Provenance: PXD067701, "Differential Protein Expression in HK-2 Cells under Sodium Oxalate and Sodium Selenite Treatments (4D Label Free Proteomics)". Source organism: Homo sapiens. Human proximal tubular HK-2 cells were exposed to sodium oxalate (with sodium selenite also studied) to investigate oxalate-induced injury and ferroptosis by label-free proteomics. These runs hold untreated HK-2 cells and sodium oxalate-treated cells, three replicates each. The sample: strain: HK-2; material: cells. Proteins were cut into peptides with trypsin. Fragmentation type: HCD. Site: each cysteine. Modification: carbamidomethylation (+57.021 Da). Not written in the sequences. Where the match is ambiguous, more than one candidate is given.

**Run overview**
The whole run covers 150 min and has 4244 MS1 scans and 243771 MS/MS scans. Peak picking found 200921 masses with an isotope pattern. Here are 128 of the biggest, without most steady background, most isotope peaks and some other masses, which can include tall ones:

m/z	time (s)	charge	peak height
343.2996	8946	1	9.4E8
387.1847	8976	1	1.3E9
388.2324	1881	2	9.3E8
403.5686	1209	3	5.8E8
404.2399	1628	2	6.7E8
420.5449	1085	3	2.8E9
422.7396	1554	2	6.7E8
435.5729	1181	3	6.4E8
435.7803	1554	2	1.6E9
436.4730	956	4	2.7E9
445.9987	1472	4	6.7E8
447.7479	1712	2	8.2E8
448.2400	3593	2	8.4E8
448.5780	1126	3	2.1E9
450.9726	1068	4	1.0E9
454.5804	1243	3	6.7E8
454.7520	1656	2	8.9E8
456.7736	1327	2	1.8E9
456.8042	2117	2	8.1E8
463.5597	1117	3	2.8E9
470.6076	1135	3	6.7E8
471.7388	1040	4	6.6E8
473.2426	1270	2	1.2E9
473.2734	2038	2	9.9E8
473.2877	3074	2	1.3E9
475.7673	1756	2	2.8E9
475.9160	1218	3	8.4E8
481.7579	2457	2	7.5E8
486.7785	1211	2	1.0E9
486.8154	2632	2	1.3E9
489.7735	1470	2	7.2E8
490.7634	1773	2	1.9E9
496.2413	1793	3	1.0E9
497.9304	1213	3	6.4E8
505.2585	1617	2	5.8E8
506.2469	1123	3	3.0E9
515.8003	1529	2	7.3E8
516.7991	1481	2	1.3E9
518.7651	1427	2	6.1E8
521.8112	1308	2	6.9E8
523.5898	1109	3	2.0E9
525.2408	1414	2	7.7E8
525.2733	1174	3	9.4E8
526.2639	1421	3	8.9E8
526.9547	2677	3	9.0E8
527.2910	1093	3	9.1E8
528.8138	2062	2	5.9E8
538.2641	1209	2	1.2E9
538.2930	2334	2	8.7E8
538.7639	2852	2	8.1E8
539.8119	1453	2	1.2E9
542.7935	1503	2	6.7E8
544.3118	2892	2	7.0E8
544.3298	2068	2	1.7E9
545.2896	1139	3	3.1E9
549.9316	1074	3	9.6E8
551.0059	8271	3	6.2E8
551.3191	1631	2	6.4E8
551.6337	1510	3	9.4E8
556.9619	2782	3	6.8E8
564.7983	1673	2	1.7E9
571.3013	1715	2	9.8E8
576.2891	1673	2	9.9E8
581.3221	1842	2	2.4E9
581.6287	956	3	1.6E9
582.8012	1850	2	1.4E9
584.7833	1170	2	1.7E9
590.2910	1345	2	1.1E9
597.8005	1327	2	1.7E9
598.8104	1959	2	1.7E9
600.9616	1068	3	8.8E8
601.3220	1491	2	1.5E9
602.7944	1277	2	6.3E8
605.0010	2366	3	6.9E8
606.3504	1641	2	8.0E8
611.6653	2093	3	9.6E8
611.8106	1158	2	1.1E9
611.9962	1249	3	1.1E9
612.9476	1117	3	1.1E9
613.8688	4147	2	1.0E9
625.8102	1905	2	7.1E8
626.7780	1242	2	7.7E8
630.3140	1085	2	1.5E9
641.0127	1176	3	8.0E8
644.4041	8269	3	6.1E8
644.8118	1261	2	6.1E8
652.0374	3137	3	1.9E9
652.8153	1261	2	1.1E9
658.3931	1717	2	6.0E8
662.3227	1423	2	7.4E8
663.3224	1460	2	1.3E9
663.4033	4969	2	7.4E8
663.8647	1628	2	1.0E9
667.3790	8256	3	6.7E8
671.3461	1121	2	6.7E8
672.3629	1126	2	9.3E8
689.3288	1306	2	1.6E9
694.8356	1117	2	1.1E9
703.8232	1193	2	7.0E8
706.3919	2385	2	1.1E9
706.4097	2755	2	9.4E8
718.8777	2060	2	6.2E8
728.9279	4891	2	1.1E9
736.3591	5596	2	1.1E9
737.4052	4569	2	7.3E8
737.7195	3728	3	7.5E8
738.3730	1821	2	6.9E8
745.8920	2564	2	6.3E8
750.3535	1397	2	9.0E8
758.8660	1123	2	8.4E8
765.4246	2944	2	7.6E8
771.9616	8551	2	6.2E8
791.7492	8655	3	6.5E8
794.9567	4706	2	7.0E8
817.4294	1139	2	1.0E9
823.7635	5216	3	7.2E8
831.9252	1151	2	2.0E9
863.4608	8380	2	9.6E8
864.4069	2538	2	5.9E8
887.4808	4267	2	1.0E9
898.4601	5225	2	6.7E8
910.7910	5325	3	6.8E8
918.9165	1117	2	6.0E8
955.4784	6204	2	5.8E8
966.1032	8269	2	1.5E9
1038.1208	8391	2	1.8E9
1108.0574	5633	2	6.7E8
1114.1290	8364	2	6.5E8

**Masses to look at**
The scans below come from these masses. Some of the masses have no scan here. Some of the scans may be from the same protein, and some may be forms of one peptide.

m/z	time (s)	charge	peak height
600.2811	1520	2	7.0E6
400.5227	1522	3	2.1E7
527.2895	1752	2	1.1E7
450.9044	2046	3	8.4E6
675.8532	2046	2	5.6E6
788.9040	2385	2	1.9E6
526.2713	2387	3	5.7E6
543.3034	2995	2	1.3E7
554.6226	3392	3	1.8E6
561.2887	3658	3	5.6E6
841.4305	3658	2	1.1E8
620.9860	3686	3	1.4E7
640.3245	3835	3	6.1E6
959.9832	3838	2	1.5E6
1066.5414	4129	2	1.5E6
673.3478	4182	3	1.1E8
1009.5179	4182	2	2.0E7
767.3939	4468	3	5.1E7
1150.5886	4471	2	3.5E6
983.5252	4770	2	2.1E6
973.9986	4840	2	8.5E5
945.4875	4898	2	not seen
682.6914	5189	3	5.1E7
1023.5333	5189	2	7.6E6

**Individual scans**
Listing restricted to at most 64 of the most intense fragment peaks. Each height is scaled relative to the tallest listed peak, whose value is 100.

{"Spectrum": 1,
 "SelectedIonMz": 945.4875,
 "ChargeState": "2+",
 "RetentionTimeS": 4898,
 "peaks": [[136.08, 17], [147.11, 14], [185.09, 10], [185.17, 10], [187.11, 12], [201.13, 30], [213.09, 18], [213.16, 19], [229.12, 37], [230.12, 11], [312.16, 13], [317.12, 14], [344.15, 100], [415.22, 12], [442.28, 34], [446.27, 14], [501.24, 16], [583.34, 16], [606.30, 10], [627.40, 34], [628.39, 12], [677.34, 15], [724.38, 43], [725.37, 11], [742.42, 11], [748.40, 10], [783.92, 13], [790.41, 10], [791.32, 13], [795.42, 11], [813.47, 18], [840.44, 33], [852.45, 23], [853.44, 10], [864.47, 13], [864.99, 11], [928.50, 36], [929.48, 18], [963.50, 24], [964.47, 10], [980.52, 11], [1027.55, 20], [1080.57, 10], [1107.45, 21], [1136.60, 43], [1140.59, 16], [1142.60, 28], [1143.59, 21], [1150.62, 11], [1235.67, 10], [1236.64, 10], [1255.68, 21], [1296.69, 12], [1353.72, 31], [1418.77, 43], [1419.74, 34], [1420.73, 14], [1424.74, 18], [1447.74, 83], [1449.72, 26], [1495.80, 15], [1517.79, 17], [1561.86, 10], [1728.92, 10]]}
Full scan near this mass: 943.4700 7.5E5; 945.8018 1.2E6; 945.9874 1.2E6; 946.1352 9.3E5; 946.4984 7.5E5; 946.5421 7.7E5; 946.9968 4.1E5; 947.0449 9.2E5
Explained peaks: b_3 at 344.15, y_13 at 1447.74, y_10 at 1136.60, y_13(2+) at 724.38, b_2 at 229.12, a_2 at 201.13, y_7 at 852.45, y_4 at 583.34, y_1 at 147.11, y_6 at 795.42, y_11 at 1235.67
Proposed peptides:
#1 DIDVPDVGVQGPDWHLK: 0.99
From: Neuroblast differentiation-associated protein AHNAK (AHNAK, Q09666)

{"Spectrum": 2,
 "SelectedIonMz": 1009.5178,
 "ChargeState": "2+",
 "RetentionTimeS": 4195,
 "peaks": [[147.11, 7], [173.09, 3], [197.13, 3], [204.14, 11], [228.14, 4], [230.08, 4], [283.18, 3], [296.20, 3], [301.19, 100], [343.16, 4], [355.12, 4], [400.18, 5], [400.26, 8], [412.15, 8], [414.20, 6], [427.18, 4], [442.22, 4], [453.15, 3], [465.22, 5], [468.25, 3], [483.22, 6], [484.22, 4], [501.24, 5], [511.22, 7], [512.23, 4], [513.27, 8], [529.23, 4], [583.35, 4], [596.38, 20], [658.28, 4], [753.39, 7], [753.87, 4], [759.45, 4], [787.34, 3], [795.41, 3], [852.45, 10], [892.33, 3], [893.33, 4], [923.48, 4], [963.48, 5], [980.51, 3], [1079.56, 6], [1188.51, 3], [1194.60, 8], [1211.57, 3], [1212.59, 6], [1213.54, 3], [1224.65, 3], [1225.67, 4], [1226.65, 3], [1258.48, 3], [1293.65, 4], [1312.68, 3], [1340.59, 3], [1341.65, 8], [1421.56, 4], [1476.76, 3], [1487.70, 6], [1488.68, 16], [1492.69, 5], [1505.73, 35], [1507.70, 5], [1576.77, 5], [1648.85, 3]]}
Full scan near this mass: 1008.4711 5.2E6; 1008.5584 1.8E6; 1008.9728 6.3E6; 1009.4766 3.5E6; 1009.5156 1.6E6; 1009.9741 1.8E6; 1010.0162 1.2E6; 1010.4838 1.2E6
Explained peaks: y_13 at 1505.73, y_13-NH3 at 1488.68, y_7 at 852.45, y_10 at 1194.60, b_5 at 513.27, y_1 at 147.11, y_13-H2O at 1487.70, y_9 at 1079.56, internal DINA at 414.20, y_8-NH3 at 963.48, y_14 at 1576.77, internal PDVD at 427.18, internal DIN at 343.16, b_4 at 442.22, y_11 at 1293.65, y_6 at 795.41, y_8 at 980.51
Proposed peptides:
#1 VDINAPDVDVQGPDWHLK: 0.99
From: Neuroblast differentiation-associated protein AHNAK (AHNAK, Q09666)

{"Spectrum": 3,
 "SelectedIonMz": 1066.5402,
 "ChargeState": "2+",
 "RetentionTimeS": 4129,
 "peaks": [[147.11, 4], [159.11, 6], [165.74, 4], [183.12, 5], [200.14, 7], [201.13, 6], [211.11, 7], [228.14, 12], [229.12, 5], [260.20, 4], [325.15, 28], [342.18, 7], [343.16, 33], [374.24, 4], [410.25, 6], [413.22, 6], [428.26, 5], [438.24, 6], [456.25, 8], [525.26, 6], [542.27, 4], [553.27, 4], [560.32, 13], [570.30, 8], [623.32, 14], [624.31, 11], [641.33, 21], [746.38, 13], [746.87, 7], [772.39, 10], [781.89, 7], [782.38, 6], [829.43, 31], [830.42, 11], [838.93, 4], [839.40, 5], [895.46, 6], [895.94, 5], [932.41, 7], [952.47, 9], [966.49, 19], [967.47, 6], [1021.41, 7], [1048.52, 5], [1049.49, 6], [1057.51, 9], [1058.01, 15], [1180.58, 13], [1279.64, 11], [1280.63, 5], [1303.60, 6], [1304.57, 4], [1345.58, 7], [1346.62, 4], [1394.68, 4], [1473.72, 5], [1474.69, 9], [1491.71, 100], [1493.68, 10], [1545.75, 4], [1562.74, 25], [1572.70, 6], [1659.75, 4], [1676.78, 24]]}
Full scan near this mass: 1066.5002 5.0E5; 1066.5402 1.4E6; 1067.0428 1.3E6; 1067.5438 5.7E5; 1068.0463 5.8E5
Explained peaks: y_13 at 1491.71, b_3 at 343.16, y_7 at 829.43, b_3-H2O at 325.15, y_14 at 1562.74, y_15 at 1676.78, b_6 at 641.33, y_8 at 966.49, p-NH3(2+) at 1058.01, b_6-H2O at 623.32, y_13(2+) at 746.38, y_4 at 560.32, y_10 at 1180.58, internal NL at 228.14, b_6-NH3 at 624.31, y_11 at 1279.64, y_6 at 772.39, b_9 at 952.47, p-H2O(2+) at 1057.51, y_13-NH3 at 1474.69, b_5 at 570.30, b_4 at 456.25, b_2-H2O at 211.11, internal NL-CO at 200.14, internal NLN at 342.18, y_14(2+) at 781.89, a_2 at 201.13, b_15 at 1572.70, b_4-H2O at 438.24, y_16(2+) at 895.46, b_10-H2O at 1049.49, internal NLNA at 413.22, y_13-H2O at 1473.72, y_9-NH3 at 1048.52, b_2 at 229.12, y_2 at 260.20, y_12 at 1394.68, y_3 at 374.24, y_14-NH3 at 1545.75, y_1 at 147.11, y_15-NH3 at 1659.75, y_15(2+) at 838.93, b_5-NH3 at 553.27
Proposed peptides:
#1 EVNLNAPDVDVHGPDWNLK: 0.99
From: Neuroblast differentiation-associated protein AHNAK (AHNAK, Q09666)

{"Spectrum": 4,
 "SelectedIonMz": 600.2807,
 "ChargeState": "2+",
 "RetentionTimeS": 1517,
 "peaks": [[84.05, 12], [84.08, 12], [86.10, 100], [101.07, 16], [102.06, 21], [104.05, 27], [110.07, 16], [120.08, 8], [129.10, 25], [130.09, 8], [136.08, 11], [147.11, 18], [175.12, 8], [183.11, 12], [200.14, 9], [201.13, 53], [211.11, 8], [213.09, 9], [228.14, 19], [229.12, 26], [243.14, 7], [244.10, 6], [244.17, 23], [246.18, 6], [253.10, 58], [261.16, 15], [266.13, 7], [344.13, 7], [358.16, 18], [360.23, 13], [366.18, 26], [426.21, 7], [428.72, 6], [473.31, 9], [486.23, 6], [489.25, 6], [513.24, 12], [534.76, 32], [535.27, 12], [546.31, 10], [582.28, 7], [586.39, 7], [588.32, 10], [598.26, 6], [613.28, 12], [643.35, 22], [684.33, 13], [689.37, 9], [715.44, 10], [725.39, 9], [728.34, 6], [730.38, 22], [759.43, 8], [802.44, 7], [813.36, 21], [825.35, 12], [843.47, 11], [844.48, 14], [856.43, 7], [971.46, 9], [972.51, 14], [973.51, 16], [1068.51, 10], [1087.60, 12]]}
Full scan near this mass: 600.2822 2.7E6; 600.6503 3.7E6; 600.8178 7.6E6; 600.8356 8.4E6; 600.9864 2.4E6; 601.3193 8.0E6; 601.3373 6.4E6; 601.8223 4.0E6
Explained peaks: y_9(2+) at 534.76, imm. M at 104.05, y_1-H2O at 129.10, y_2 at 244.17, y_1 at 147.11, imm. H at 110.07, b_7 at 825.35, imm. K-NH3 at 84.08, y_5 at 588.32, y_9 at 1068.51, y_6 at 725.39, y_8 at 971.46, y_1-NH3 at 130.09, b_3 at 344.13, y_7 at 856.43, y_8(2+) at 486.23, y_4 at 489.25, y_7(2+) at 428.72
Proposed peptides:
#1 MPDMHVNMPK: 0.99
From: Neuroblast differentiation-associated protein AHNAK (AHNAK, Q09666)
Probable second peptide in the scan: DIELSPEAQAK (2+), giving b_2 at 229.12, b_3 at 358.16, y_6 at 643.35, y_7 at 730.38, y_8 at 843.47, y_9 at 972.51

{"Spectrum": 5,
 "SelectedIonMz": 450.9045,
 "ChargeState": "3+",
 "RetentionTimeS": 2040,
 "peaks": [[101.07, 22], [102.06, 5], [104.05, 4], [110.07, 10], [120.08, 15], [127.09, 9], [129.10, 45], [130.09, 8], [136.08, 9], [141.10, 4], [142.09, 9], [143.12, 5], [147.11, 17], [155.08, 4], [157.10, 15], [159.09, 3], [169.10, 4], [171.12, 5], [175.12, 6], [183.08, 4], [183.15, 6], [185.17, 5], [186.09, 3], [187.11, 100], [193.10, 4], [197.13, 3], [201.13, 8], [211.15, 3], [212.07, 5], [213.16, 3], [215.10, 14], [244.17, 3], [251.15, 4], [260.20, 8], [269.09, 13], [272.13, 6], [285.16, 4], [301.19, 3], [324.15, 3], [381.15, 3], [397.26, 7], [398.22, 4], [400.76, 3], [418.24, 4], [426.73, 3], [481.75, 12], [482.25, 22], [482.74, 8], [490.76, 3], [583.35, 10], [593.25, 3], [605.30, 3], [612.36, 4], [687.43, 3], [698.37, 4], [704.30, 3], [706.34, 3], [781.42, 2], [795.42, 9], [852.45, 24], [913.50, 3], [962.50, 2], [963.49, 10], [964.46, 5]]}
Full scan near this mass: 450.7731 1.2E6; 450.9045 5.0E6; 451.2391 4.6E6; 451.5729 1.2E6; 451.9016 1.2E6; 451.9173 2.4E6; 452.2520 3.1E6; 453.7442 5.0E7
Compared with scan 1, the neutral mass is about 539.27 Da lighter. Recurring here: that scan's y_1, y_4, y_6 and y_7.
Explained peaks: a_2 at 187.11, y_1-H2O at 129.10, y_7 at 852.45, y_8-NH3(2+) at 482.25, imm. Q at 101.07, y_1 at 147.11, internal VG at 157.10, b_2 at 215.10, y_8-H2O(2+) at 481.75, imm. H at 110.07, y_4 at 583.35, y_8-NH3 at 963.49, y_6 at 795.42, internal GP-CO at 127.09, y_1-NH3 at 130.09, y_2 at 260.20, y_3 at 397.26, b_3 at 272.13, internal GVQ at 285.16, y_6(2+) at 398.22, internal HL at 251.15, y_5 at 698.37, internal GP at 155.08, internal QG at 186.09, internal WH at 324.15, y_7(2+) at 426.73, imm. W at 159.09, y_8(2+) at 490.76, y_8-H2O at 962.50
Proposed peptides:
#1 DVGVQGPDWHLK: 0.99
From: Neuroblast differentiation-associated protein AHNAK (AHNAK, Q09666)

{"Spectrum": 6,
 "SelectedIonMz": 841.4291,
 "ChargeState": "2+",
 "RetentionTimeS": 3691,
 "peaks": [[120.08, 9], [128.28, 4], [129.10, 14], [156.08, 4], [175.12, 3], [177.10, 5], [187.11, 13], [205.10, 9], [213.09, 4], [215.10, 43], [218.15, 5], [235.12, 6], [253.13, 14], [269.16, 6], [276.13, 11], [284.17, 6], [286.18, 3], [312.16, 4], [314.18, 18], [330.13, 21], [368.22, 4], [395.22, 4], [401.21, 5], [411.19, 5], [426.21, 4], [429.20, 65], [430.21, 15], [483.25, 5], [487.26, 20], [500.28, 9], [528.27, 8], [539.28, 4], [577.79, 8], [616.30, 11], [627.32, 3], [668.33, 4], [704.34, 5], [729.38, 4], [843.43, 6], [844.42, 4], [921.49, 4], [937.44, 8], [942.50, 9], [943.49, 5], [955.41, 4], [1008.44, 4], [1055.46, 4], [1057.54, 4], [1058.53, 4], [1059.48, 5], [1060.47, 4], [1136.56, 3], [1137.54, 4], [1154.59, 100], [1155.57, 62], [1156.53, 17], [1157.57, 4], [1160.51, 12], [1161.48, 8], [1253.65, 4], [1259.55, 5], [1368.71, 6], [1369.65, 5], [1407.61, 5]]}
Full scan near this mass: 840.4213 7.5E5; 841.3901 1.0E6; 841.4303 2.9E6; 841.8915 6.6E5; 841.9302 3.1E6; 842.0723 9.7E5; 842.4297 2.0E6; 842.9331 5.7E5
Explained peaks: y_11 at 1154.59, b_4 at 429.20, b_2 at 215.10, internal DVD at 330.13, y_5 at 487.26, b_3 at 314.18, y_1-H2O at 129.10, a_2 at 187.11, y_6 at 616.30, a_5 at 500.28, y_9 at 942.50, b_5 at 528.27, y_11(2+) at 577.79, y_8 at 843.43, b_4-H2O at 411.19, a_4 at 401.21, y_2 at 218.15, y_12 at 1253.65, y_7 at 729.38, internal DVP at 312.16, internal PD at 213.09, internal PDVNIE at 668.33, y_11-NH3 at 1137.54, a_3 at 286.18, y_12(2+) at 627.32, y_11-H2O at 1136.56
Proposed peptides:
#1 VDVDVPDVNIEGPDAK: 0.99
From: Neuroblast differentiation-associated protein AHNAK (AHNAK, Q09666)

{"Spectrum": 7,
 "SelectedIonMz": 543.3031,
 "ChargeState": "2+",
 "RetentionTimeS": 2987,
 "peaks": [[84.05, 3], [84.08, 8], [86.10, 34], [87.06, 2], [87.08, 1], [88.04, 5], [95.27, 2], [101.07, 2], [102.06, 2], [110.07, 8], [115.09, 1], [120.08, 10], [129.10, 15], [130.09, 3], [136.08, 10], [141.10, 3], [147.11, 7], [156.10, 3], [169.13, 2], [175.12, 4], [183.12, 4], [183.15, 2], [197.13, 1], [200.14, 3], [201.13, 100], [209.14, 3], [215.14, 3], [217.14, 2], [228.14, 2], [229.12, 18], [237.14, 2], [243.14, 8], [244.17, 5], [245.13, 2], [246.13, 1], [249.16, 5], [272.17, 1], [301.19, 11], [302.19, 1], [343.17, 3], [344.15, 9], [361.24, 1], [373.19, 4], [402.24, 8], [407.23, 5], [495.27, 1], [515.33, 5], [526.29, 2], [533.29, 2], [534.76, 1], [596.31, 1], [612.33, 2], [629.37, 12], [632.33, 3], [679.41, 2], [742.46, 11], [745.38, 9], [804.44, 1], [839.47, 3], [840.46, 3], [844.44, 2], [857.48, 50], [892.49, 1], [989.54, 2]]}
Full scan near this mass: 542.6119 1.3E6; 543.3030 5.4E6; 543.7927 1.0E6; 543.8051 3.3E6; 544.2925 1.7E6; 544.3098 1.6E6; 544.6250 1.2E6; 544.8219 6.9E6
Explained peaks: a_2 at 201.13, y_8 at 857.48, imm. L/I at 86.10, b_2 at 229.12, y_1-H2O at 129.10, y_6 at 629.37, y_3 at 301.19, y_7 at 742.46, b_3 at 344.15, y_4 at 402.24, imm. K-NH3 at 84.08, y_1 at 147.11, a_1 at 88.04, y_5-H2O(2+) at 249.16, y_5 at 515.33, y_2 at 244.17, internal LN-CO at 200.14, internal LT at 215.14, y_1-NH3 at 130.09, y_8-NH3 at 840.46, y_8-H2O at 839.47, imm. N at 87.06, internal LN at 228.14
Proposed peptides:
#1 DIDLNLTGPK: 0.99
From: Neuroblast differentiation-associated protein AHNAK (AHNAK, Q09666)

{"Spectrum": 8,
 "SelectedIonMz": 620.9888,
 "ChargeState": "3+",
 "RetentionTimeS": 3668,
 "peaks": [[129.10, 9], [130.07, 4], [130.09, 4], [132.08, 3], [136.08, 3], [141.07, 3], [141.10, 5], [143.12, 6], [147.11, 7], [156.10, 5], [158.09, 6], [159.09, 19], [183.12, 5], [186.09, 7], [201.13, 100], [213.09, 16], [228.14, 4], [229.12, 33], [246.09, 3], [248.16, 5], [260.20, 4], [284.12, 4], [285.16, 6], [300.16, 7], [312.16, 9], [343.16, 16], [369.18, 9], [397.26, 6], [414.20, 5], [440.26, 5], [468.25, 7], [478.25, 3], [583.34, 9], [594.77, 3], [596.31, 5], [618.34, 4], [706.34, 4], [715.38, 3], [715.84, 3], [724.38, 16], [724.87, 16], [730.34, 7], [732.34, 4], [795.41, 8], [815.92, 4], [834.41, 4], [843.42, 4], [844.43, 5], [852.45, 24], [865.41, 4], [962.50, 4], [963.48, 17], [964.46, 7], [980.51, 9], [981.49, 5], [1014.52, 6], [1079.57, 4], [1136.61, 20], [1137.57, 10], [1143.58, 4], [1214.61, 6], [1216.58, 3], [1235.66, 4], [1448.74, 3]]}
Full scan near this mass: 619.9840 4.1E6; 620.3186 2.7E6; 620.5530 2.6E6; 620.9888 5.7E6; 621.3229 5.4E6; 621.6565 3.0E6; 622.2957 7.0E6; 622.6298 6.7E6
Against scan 5, this peptide measures about 510.25 Da heavier. The peaks in common include that scan's y_1, y_2, y_3, y_4, y_6 and y_7.
Explained peaks: a_2 at 201.13, b_2 at 229.12, y_7 at 852.45, y_10 at 1136.61, imm. W at 159.09, y_8-NH3 at 963.48, y_13(2+) at 724.38, internal PD at 213.09, b_3 at 343.16, y_8 at 980.51, internal PDVG at 369.18, y_1-H2O at 129.10, internal PDV at 312.16, y_4 at 583.34, y_6 at 795.41, internal NA at 186.09, internal PDVGV at 468.25, y_1 at 147.11, internal GVQ at 285.16, internal NA-CO at 158.09, y_3 at 397.26, b_4 at 414.20, internal PDVGVQ at 596.31, y_11 at 1235.66, y_2 at 260.20, y_1-NH3 at 130.09, internal IN at 228.14, y_11(2+) at 618.34, y_8-H2O at 962.50, y_9 at 1079.57, y_13-H2O(2+) at 715.38
Proposed peptides:
#1 DINAPDVGVQGPDWHLK: 0.99
From: Neuroblast differentiation-associated protein AHNAK (AHNAK, Q09666)

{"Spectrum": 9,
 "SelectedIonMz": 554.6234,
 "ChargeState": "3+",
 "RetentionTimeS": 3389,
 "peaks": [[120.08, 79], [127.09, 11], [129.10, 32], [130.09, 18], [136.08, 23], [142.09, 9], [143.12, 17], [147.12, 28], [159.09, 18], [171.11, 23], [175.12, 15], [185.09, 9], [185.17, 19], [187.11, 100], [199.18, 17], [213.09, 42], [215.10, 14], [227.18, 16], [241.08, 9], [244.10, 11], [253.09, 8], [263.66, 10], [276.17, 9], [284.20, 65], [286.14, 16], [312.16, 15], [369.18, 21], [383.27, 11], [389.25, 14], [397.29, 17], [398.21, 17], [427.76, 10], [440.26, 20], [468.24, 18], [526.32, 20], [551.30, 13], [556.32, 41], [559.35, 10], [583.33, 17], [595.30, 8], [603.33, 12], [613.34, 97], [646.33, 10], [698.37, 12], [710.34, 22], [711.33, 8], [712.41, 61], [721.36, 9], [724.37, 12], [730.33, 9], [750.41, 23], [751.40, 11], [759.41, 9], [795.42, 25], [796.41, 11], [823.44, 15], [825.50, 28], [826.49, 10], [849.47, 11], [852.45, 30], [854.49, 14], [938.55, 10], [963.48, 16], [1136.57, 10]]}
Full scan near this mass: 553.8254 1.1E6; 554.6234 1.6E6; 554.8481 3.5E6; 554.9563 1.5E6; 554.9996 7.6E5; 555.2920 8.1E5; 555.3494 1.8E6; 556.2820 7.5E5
Relative to scan 1, the neutral mass is about 228.11 Da lighter. The peaks in common include scan 1's y_1, y_4, y_6, y_10 and y_13(2+).
Explained peaks: a_2 at 187.11, y_1-H2O at 129.10, y_1 at 147.12, y_6 at 795.42, y_1-NH3 at 130.09, imm. W at 159.09, y_6(2+) at 398.21, y_4 at 583.33, y_8-NH3 at 963.48, b_3 at 312.16, b_2 at 215.10, y_13(2+) at 724.37, y_5 at 698.37, y_10 at 1136.57
Proposed peptides:
#1 DVPDVGVQGPDWHLK: 0.99
From: Neuroblast differentiation-associated protein AHNAK (AHNAK, Q09666)

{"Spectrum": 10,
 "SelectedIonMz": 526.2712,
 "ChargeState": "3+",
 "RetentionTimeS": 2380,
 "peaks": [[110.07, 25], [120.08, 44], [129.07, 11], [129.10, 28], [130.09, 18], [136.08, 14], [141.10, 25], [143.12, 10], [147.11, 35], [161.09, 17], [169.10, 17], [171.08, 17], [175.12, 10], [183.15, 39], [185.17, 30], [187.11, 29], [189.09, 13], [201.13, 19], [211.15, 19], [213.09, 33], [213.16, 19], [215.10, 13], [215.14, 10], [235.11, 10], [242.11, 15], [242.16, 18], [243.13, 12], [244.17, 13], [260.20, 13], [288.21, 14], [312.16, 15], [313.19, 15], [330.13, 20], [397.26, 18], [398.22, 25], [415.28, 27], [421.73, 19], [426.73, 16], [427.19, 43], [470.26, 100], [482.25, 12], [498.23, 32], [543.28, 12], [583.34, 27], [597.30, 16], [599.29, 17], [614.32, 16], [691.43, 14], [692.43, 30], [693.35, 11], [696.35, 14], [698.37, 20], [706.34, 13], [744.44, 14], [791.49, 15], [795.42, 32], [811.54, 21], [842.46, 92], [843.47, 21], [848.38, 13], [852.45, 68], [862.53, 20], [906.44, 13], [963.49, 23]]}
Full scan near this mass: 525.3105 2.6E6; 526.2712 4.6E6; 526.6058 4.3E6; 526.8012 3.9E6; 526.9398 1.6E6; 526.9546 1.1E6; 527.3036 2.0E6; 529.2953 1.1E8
Against scan 2, the neutral mass is about 441.23 Da lighter. The peaks in common include that scan's y_1, y_6 and y_7.
Explained peaks: y_7 at 852.45, internal PDVD at 427.19, y_1 at 147.11, b_5 at 498.23, y_6 at 795.42, y_1-H2O at 129.10, y_4 at 583.34, a_2 at 141.10, imm. H at 110.07, y_6(2+) at 398.22, y_8-NH3 at 963.49, y_5 at 698.37, internal DVD at 330.13, y_1-NH3 at 130.09, y_3 at 397.26, b_2 at 169.10, b_6 at 597.30, y_7(2+) at 426.73, internal PDV at 312.16, y_12-NH3(2+) at 696.35, y_2 at 260.20, y_8-NH3(2+) at 482.25
Proposed peptides:
#1 APDVDVQGPDWHLK: 0.99
From: Neuroblast differentiation-associated protein AHNAK (AHNAK, Q09666)

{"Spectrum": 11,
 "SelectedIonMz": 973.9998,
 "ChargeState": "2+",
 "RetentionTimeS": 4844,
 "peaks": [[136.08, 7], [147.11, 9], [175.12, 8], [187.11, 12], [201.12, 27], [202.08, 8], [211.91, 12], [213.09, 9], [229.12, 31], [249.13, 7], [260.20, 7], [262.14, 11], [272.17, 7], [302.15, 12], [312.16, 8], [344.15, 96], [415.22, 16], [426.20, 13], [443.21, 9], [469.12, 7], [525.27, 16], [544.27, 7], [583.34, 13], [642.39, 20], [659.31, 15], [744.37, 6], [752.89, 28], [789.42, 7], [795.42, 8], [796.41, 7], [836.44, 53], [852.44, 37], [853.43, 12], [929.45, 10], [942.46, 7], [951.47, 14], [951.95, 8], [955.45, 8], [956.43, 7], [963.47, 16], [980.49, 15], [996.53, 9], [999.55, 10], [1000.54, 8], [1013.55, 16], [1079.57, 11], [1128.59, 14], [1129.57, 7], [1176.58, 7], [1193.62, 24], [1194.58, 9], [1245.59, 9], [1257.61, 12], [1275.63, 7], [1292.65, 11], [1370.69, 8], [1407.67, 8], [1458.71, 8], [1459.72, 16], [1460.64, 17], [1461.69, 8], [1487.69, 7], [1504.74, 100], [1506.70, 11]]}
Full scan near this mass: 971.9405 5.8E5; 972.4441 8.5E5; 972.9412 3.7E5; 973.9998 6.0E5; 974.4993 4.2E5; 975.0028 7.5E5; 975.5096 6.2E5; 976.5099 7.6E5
Explained peaks: y_13 at 1504.74, b_3 at 344.15, y_7 at 852.44, b_2 at 229.12, y_13(2+) at 752.89, a_2 at 201.12, y_10 at 1193.62, y_8-NH3 at 963.47, internal PDVNV at 525.27, y_8 at 980.49, y_4 at 583.34, internal PDVN at 426.20, y_9 at 1079.57, y_11 at 1292.65, y_1 at 147.11, internal PD at 213.09, b_4 at 443.21, y_6 at 795.42, internal DVP at 312.16, y_11-NH3 at 1275.63, y_10-NH3 at 1176.58, y_2 at 260.20, y_13-NH3(2+) at 744.37
Proposed peptides:
#1 DIDVPDVNVQGPDWHLK: 0.99
From: Neuroblast differentiation-associated protein AHNAK (AHNAK, Q09666)

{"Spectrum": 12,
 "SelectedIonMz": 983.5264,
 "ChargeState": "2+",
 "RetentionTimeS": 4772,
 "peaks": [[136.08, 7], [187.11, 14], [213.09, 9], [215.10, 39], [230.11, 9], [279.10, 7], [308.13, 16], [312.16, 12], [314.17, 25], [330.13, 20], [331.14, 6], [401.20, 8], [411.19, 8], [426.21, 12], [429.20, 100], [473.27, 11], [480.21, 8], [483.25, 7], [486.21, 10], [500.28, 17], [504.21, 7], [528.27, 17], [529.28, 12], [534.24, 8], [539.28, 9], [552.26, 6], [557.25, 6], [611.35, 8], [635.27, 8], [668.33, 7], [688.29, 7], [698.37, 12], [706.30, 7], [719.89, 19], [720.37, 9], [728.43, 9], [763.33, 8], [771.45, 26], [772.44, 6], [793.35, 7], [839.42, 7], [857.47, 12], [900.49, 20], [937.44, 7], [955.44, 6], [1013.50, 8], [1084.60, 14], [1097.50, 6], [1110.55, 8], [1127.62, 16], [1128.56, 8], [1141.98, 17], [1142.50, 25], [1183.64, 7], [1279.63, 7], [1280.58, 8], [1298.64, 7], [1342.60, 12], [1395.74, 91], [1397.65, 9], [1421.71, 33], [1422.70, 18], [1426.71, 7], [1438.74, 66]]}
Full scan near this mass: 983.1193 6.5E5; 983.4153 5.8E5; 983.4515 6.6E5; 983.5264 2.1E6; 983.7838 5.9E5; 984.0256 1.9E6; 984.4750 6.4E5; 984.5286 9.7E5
Explained peaks: b_4 at 429.20, b_2 at 215.10, y_7 at 771.45, b_3 at 314.17, internal DVD at 330.13, y_8 at 900.49, y_13(2+) at 719.89, a_5 at 500.28, b_5 at 528.27, y_10 at 1127.62, a_2 at 187.11, internal PDVN at 426.21, internal DVP at 312.16, internal PD at 213.09, b_4-H2O at 411.19, b_8 at 839.42, internal PDVNIE at 668.33
Proposed peptides:
#1 VDVDVPDVNIEGPDAK[Carbamyl]LK: 0.25
#2 VDVDVPDVNIEGPDAKLK[Carbamyl]: 0.15
Same sequence; the site is what is uncertain.
From: Neuroblast differentiation-associated protein AHNAK (AHNAK, Q09666), if the peptide is right

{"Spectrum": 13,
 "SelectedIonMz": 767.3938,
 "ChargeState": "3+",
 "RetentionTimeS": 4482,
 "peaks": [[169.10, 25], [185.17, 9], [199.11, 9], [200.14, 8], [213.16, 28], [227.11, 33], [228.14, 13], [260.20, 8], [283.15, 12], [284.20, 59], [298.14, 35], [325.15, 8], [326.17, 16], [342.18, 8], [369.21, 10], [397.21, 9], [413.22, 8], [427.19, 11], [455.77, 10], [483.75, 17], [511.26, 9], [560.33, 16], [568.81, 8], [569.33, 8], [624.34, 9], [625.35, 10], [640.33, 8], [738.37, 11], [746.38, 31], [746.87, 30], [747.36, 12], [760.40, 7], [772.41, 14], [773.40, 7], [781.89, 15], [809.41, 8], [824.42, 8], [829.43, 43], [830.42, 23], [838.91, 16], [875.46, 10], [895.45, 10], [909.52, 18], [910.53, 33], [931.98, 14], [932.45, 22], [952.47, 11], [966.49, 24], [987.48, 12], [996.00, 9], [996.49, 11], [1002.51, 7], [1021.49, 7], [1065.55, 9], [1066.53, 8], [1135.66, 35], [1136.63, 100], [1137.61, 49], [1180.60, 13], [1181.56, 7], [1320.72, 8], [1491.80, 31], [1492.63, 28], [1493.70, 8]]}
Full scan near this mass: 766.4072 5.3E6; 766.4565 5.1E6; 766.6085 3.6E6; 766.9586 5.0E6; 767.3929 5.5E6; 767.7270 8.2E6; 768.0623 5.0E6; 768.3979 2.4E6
Relative to scan 3, this peptide measures about 168.09 Da heavier. The peaks in common include scan 3's y_4, y_7, y_8, y_10, y_13(2+), y_14(2+), y_15(2+) and y_16(2+). Shifted by that mass: that scan's b_2 to 397.21 (b_4 here), b_3 to 511.26 (b_5 here), b_4 to 624.34 (b_6 here), b_6 to 809.41 (b_8 here).
Explained peaks: y_7 at 829.43, b_3 at 298.14, y_13(2+) at 746.38, b_2 at 169.10, y_8 at 966.49, y_8(2+) at 483.75, y_4 at 560.33, y_15(2+) at 838.91, internal PEV at 326.17, y_14(2+) at 781.89, y_6 at 772.41, y_10 at 1180.60, y_17(2+) at 952.47, b_7 at 738.37, internal PDVD at 427.19, a_4 at 369.21, y_16(2+) at 895.45, b_5 at 511.26, b_6 at 624.34, y_9 at 1065.55, b_4 at 397.21, y_19(2+) at 1066.53, internal NLNA at 413.22, b_8 at 809.41, y_11(2+) at 640.33, y_2 at 260.20, internal NLN at 342.18, b_10 at 1021.49
Proposed peptides:
#1 APEVNLNAPDVDVHGPDWNLK: 0.99
From: Neuroblast differentiation-associated protein AHNAK (AHNAK, Q09666)

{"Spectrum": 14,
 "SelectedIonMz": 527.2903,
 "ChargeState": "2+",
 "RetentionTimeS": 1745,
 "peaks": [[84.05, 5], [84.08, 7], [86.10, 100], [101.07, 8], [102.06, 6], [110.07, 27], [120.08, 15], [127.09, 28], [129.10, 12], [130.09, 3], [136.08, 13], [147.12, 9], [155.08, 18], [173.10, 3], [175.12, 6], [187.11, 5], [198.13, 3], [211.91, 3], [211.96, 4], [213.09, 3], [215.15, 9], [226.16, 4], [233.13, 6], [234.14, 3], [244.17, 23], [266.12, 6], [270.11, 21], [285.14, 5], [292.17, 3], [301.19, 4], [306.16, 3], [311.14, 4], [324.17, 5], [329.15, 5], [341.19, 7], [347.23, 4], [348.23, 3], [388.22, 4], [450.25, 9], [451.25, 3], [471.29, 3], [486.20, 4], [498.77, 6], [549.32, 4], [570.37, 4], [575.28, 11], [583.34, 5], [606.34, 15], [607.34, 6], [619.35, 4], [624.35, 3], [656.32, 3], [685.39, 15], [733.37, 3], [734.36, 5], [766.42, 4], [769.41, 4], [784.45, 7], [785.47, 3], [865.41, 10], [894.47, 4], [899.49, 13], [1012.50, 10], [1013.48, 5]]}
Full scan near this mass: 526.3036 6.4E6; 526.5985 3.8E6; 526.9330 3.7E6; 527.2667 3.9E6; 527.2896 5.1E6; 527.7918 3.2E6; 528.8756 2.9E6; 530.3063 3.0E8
Explained peaks: imm. L/I at 86.10, a_2 at 127.09, y_2 at 244.17, b_3 at 270.11, b_2 at 155.08, y_6 at 685.39, y_8 at 899.49, y_1-H2O at 129.10, y_8(2+) at 450.25, y_1 at 147.12, imm. K-NH3 at 84.08, y_7 at 784.45, y_9(2+) at 498.77, internal DVN at 329.15, y_2-H2O at 226.16, y_5 at 570.37, y_1-NH3 at 130.09, internal PD at 213.09, y_4 at 471.29
Proposed peptides:
#1 GPDVDVNLPK: 0.99
From: Neuroblast differentiation-associated protein AHNAK (AHNAK, Q09666)

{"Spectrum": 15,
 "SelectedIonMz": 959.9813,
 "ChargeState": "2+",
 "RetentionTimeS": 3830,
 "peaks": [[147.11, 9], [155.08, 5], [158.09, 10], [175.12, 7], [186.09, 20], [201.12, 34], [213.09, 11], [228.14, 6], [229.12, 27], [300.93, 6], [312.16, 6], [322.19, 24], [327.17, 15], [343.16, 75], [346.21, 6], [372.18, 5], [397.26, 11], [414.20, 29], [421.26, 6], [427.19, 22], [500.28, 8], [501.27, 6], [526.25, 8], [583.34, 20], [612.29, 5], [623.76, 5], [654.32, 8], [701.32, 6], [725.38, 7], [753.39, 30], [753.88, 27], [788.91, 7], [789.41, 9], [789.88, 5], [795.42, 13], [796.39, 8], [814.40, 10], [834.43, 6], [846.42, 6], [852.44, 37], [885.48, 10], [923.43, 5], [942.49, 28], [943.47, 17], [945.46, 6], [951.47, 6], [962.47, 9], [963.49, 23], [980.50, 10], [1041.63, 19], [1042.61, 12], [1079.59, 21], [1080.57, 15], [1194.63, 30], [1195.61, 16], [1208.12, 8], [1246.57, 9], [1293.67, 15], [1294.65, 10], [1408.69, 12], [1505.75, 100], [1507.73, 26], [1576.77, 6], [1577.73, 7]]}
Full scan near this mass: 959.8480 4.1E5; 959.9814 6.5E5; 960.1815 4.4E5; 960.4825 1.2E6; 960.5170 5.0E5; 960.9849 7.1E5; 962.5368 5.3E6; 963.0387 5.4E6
Against scan 2, the neutral mass is about 99.07 Da lighter. The peaks in common include scan 2's y_1, y_6, y_7, y_8, y_11, y_13 and y_14. Moved by the same mass: scan 2's b_5 to 414.20 (b_4 here).
Explained peaks: y_13 at 1505.75, b_3 at 343.16, y_7 at 852.44, a_2 at 201.12, y_13(2+) at 753.39, b_4 at 414.20, b_2 at 229.12, y_8-NH3 at 963.49, internal PDVD at 427.19, y_9 at 1079.59, internal NA at 186.09, y_4 at 583.34, y_11 at 1293.67, y_6 at 795.42, y_12 at 1408.69, internal PD at 213.09, y_3 at 397.26, y_8 at 980.50, internal NA-CO at 158.09, y_14(2+) iso1 at 789.41, y_1 at 147.11, internal PDVDVQ at 654.32, internal PDVDV at 526.25, y_14(2+) at 788.91, y_14 at 1576.77, y_7-H2O at 834.43, internal PDV at 312.16, internal IN at 228.14, p-NH3(2+) at 951.47, internal GP at 155.08
Proposed peptides:
#1 DINAPDVDVQGPDWHLK: 0.99
From: Neuroblast differentiation-associated protein AHNAK (AHNAK, Q09666)

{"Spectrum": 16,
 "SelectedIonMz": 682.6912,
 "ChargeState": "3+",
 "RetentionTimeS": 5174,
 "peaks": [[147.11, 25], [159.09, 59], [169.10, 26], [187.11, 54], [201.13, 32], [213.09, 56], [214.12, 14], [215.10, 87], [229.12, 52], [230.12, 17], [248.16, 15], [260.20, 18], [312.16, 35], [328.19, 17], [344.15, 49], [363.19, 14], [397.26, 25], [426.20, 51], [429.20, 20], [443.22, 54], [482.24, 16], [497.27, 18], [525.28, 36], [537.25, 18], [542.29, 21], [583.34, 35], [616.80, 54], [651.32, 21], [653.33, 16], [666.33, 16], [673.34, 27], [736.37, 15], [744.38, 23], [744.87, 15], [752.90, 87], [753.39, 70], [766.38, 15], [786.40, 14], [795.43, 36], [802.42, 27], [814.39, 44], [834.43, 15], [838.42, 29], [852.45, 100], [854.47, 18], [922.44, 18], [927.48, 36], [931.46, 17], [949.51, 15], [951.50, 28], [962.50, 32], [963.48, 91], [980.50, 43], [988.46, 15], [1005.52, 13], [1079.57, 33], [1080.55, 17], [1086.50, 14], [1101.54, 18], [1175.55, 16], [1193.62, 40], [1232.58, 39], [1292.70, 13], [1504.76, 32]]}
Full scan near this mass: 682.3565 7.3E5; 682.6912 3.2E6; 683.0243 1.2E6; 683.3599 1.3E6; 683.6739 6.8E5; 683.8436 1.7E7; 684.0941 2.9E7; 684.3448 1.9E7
Against scan 11, this peptide measures about 99.07 Da heavier. Recurring here: scan 11's y_4, y_6, y_7, y_8, y_9, y_10, y_13 and y_13(2+). Shifted by that mass: scan 11's b_2 to 328.19 (b_3 here), b_3 to 443.22 (b_4 here), b_4 to 542.29 (b_5 here).
Explained peaks: y_7 at 852.45, y_8-NH3 at 963.48, y_13(2+) at 752.90, b_2 at 215.10, imm. W at 159.09, internal PD at 213.09, b_4 at 443.22, a_2 at 187.11, internal DI at 229.12, internal PDVN at 426.20, internal DID at 344.15, y_8 at 980.50, y_10 at 1193.62, y_6 at 795.43, internal DVP at 312.16, y_4 at 583.34, y_9 at 1079.57, y_8-H2O at 962.50, y_13 at 1504.76, internal DI-CO at 201.13, y_14(2+) at 802.42, y_3 at 397.26, y_1 at 147.11, y_13-NH3(2+) at 744.38, b_5 at 542.29, y_2 at 260.20, b_3 at 328.19, y_8-NH3(2+) at 482.24, internal PDVNVQ at 653.33, y_7-H2O at 834.43, b_7-H2O at 736.37, internal VN at 214.12, y_11 at 1292.70
Proposed peptides:
#1 VDIDVPDVNVQGPDWHLK: 0.99
From: Neuroblast differentiation-associated protein AHNAK (AHNAK, Q09666)

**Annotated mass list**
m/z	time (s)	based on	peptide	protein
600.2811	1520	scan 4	MPDMHVNMPK	AHNAK
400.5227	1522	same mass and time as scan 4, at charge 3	MPDMHVNMPK	AHNAK
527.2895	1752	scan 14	GPDVDVNLPK	AHNAK
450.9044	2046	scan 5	DVGVQGPDWHLK	AHNAK
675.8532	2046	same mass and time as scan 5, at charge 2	DVGVQGPDWHLK	AHNAK
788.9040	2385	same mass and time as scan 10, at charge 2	APDVDVQGPDWHLK	AHNAK
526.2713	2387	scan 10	APDVDVQGPDWHLK	AHNAK
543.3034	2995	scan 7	DIDLNLTGPK	AHNAK
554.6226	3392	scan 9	DVPDVGVQGPDWHLK	AHNAK
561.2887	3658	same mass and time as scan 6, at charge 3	VDVDVPDVNIEGPDAK	AHNAK
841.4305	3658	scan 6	VDVDVPDVNIEGPDAK	AHNAK
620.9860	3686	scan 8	DINAPDVGVQGPDWHLK	AHNAK
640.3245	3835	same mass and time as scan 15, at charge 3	DINAPDVDVQGPDWHLK	AHNAK
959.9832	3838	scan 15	DINAPDVDVQGPDWHLK	AHNAK
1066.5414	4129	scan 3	EVNLNAPDVDVHGPDWNLK	AHNAK
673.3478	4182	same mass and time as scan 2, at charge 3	VDINAPDVDVQGPDWHLK	AHNAK
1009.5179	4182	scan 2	VDINAPDVDVQGPDWHLK	AHNAK
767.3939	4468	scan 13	APEVNLNAPDVDVHGPDWNLK	AHNAK
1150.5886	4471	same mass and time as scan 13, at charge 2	APEVNLNAPDVDVHGPDWNLK	AHNAK
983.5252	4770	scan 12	VDVDVPDVNIEGPDAK[Carbamyl]LK (only a guess)	AHNAK, if the peptide is right
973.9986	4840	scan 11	DIDVPDVNVQGPDWHLK	AHNAK
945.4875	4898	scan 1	DIDVPDVGVQGPDWHLK	AHNAK
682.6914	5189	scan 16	VDIDVPDVNVQGPDWHLK	AHNAK
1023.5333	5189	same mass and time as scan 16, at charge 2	VDIDVPDVNVQGPDWHLK	AHNAK

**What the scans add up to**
- Scans 1, 2, 3, 4, 5, 6, 7, 8, 9, 10, 11, 13, 14, 15 and 16: 15 peptides of Neuroblast differentiation-associated protein AHNAK (AHNAK, Q09666). These scans cover residues 2621-2637, 2783-2792, 2839-2848, 2876-2893, 3005-3021, 3132-3149, 3186-3201, 3283-3292 and 3453-3473 of its 5890 residues. Scan 12 may belong here too.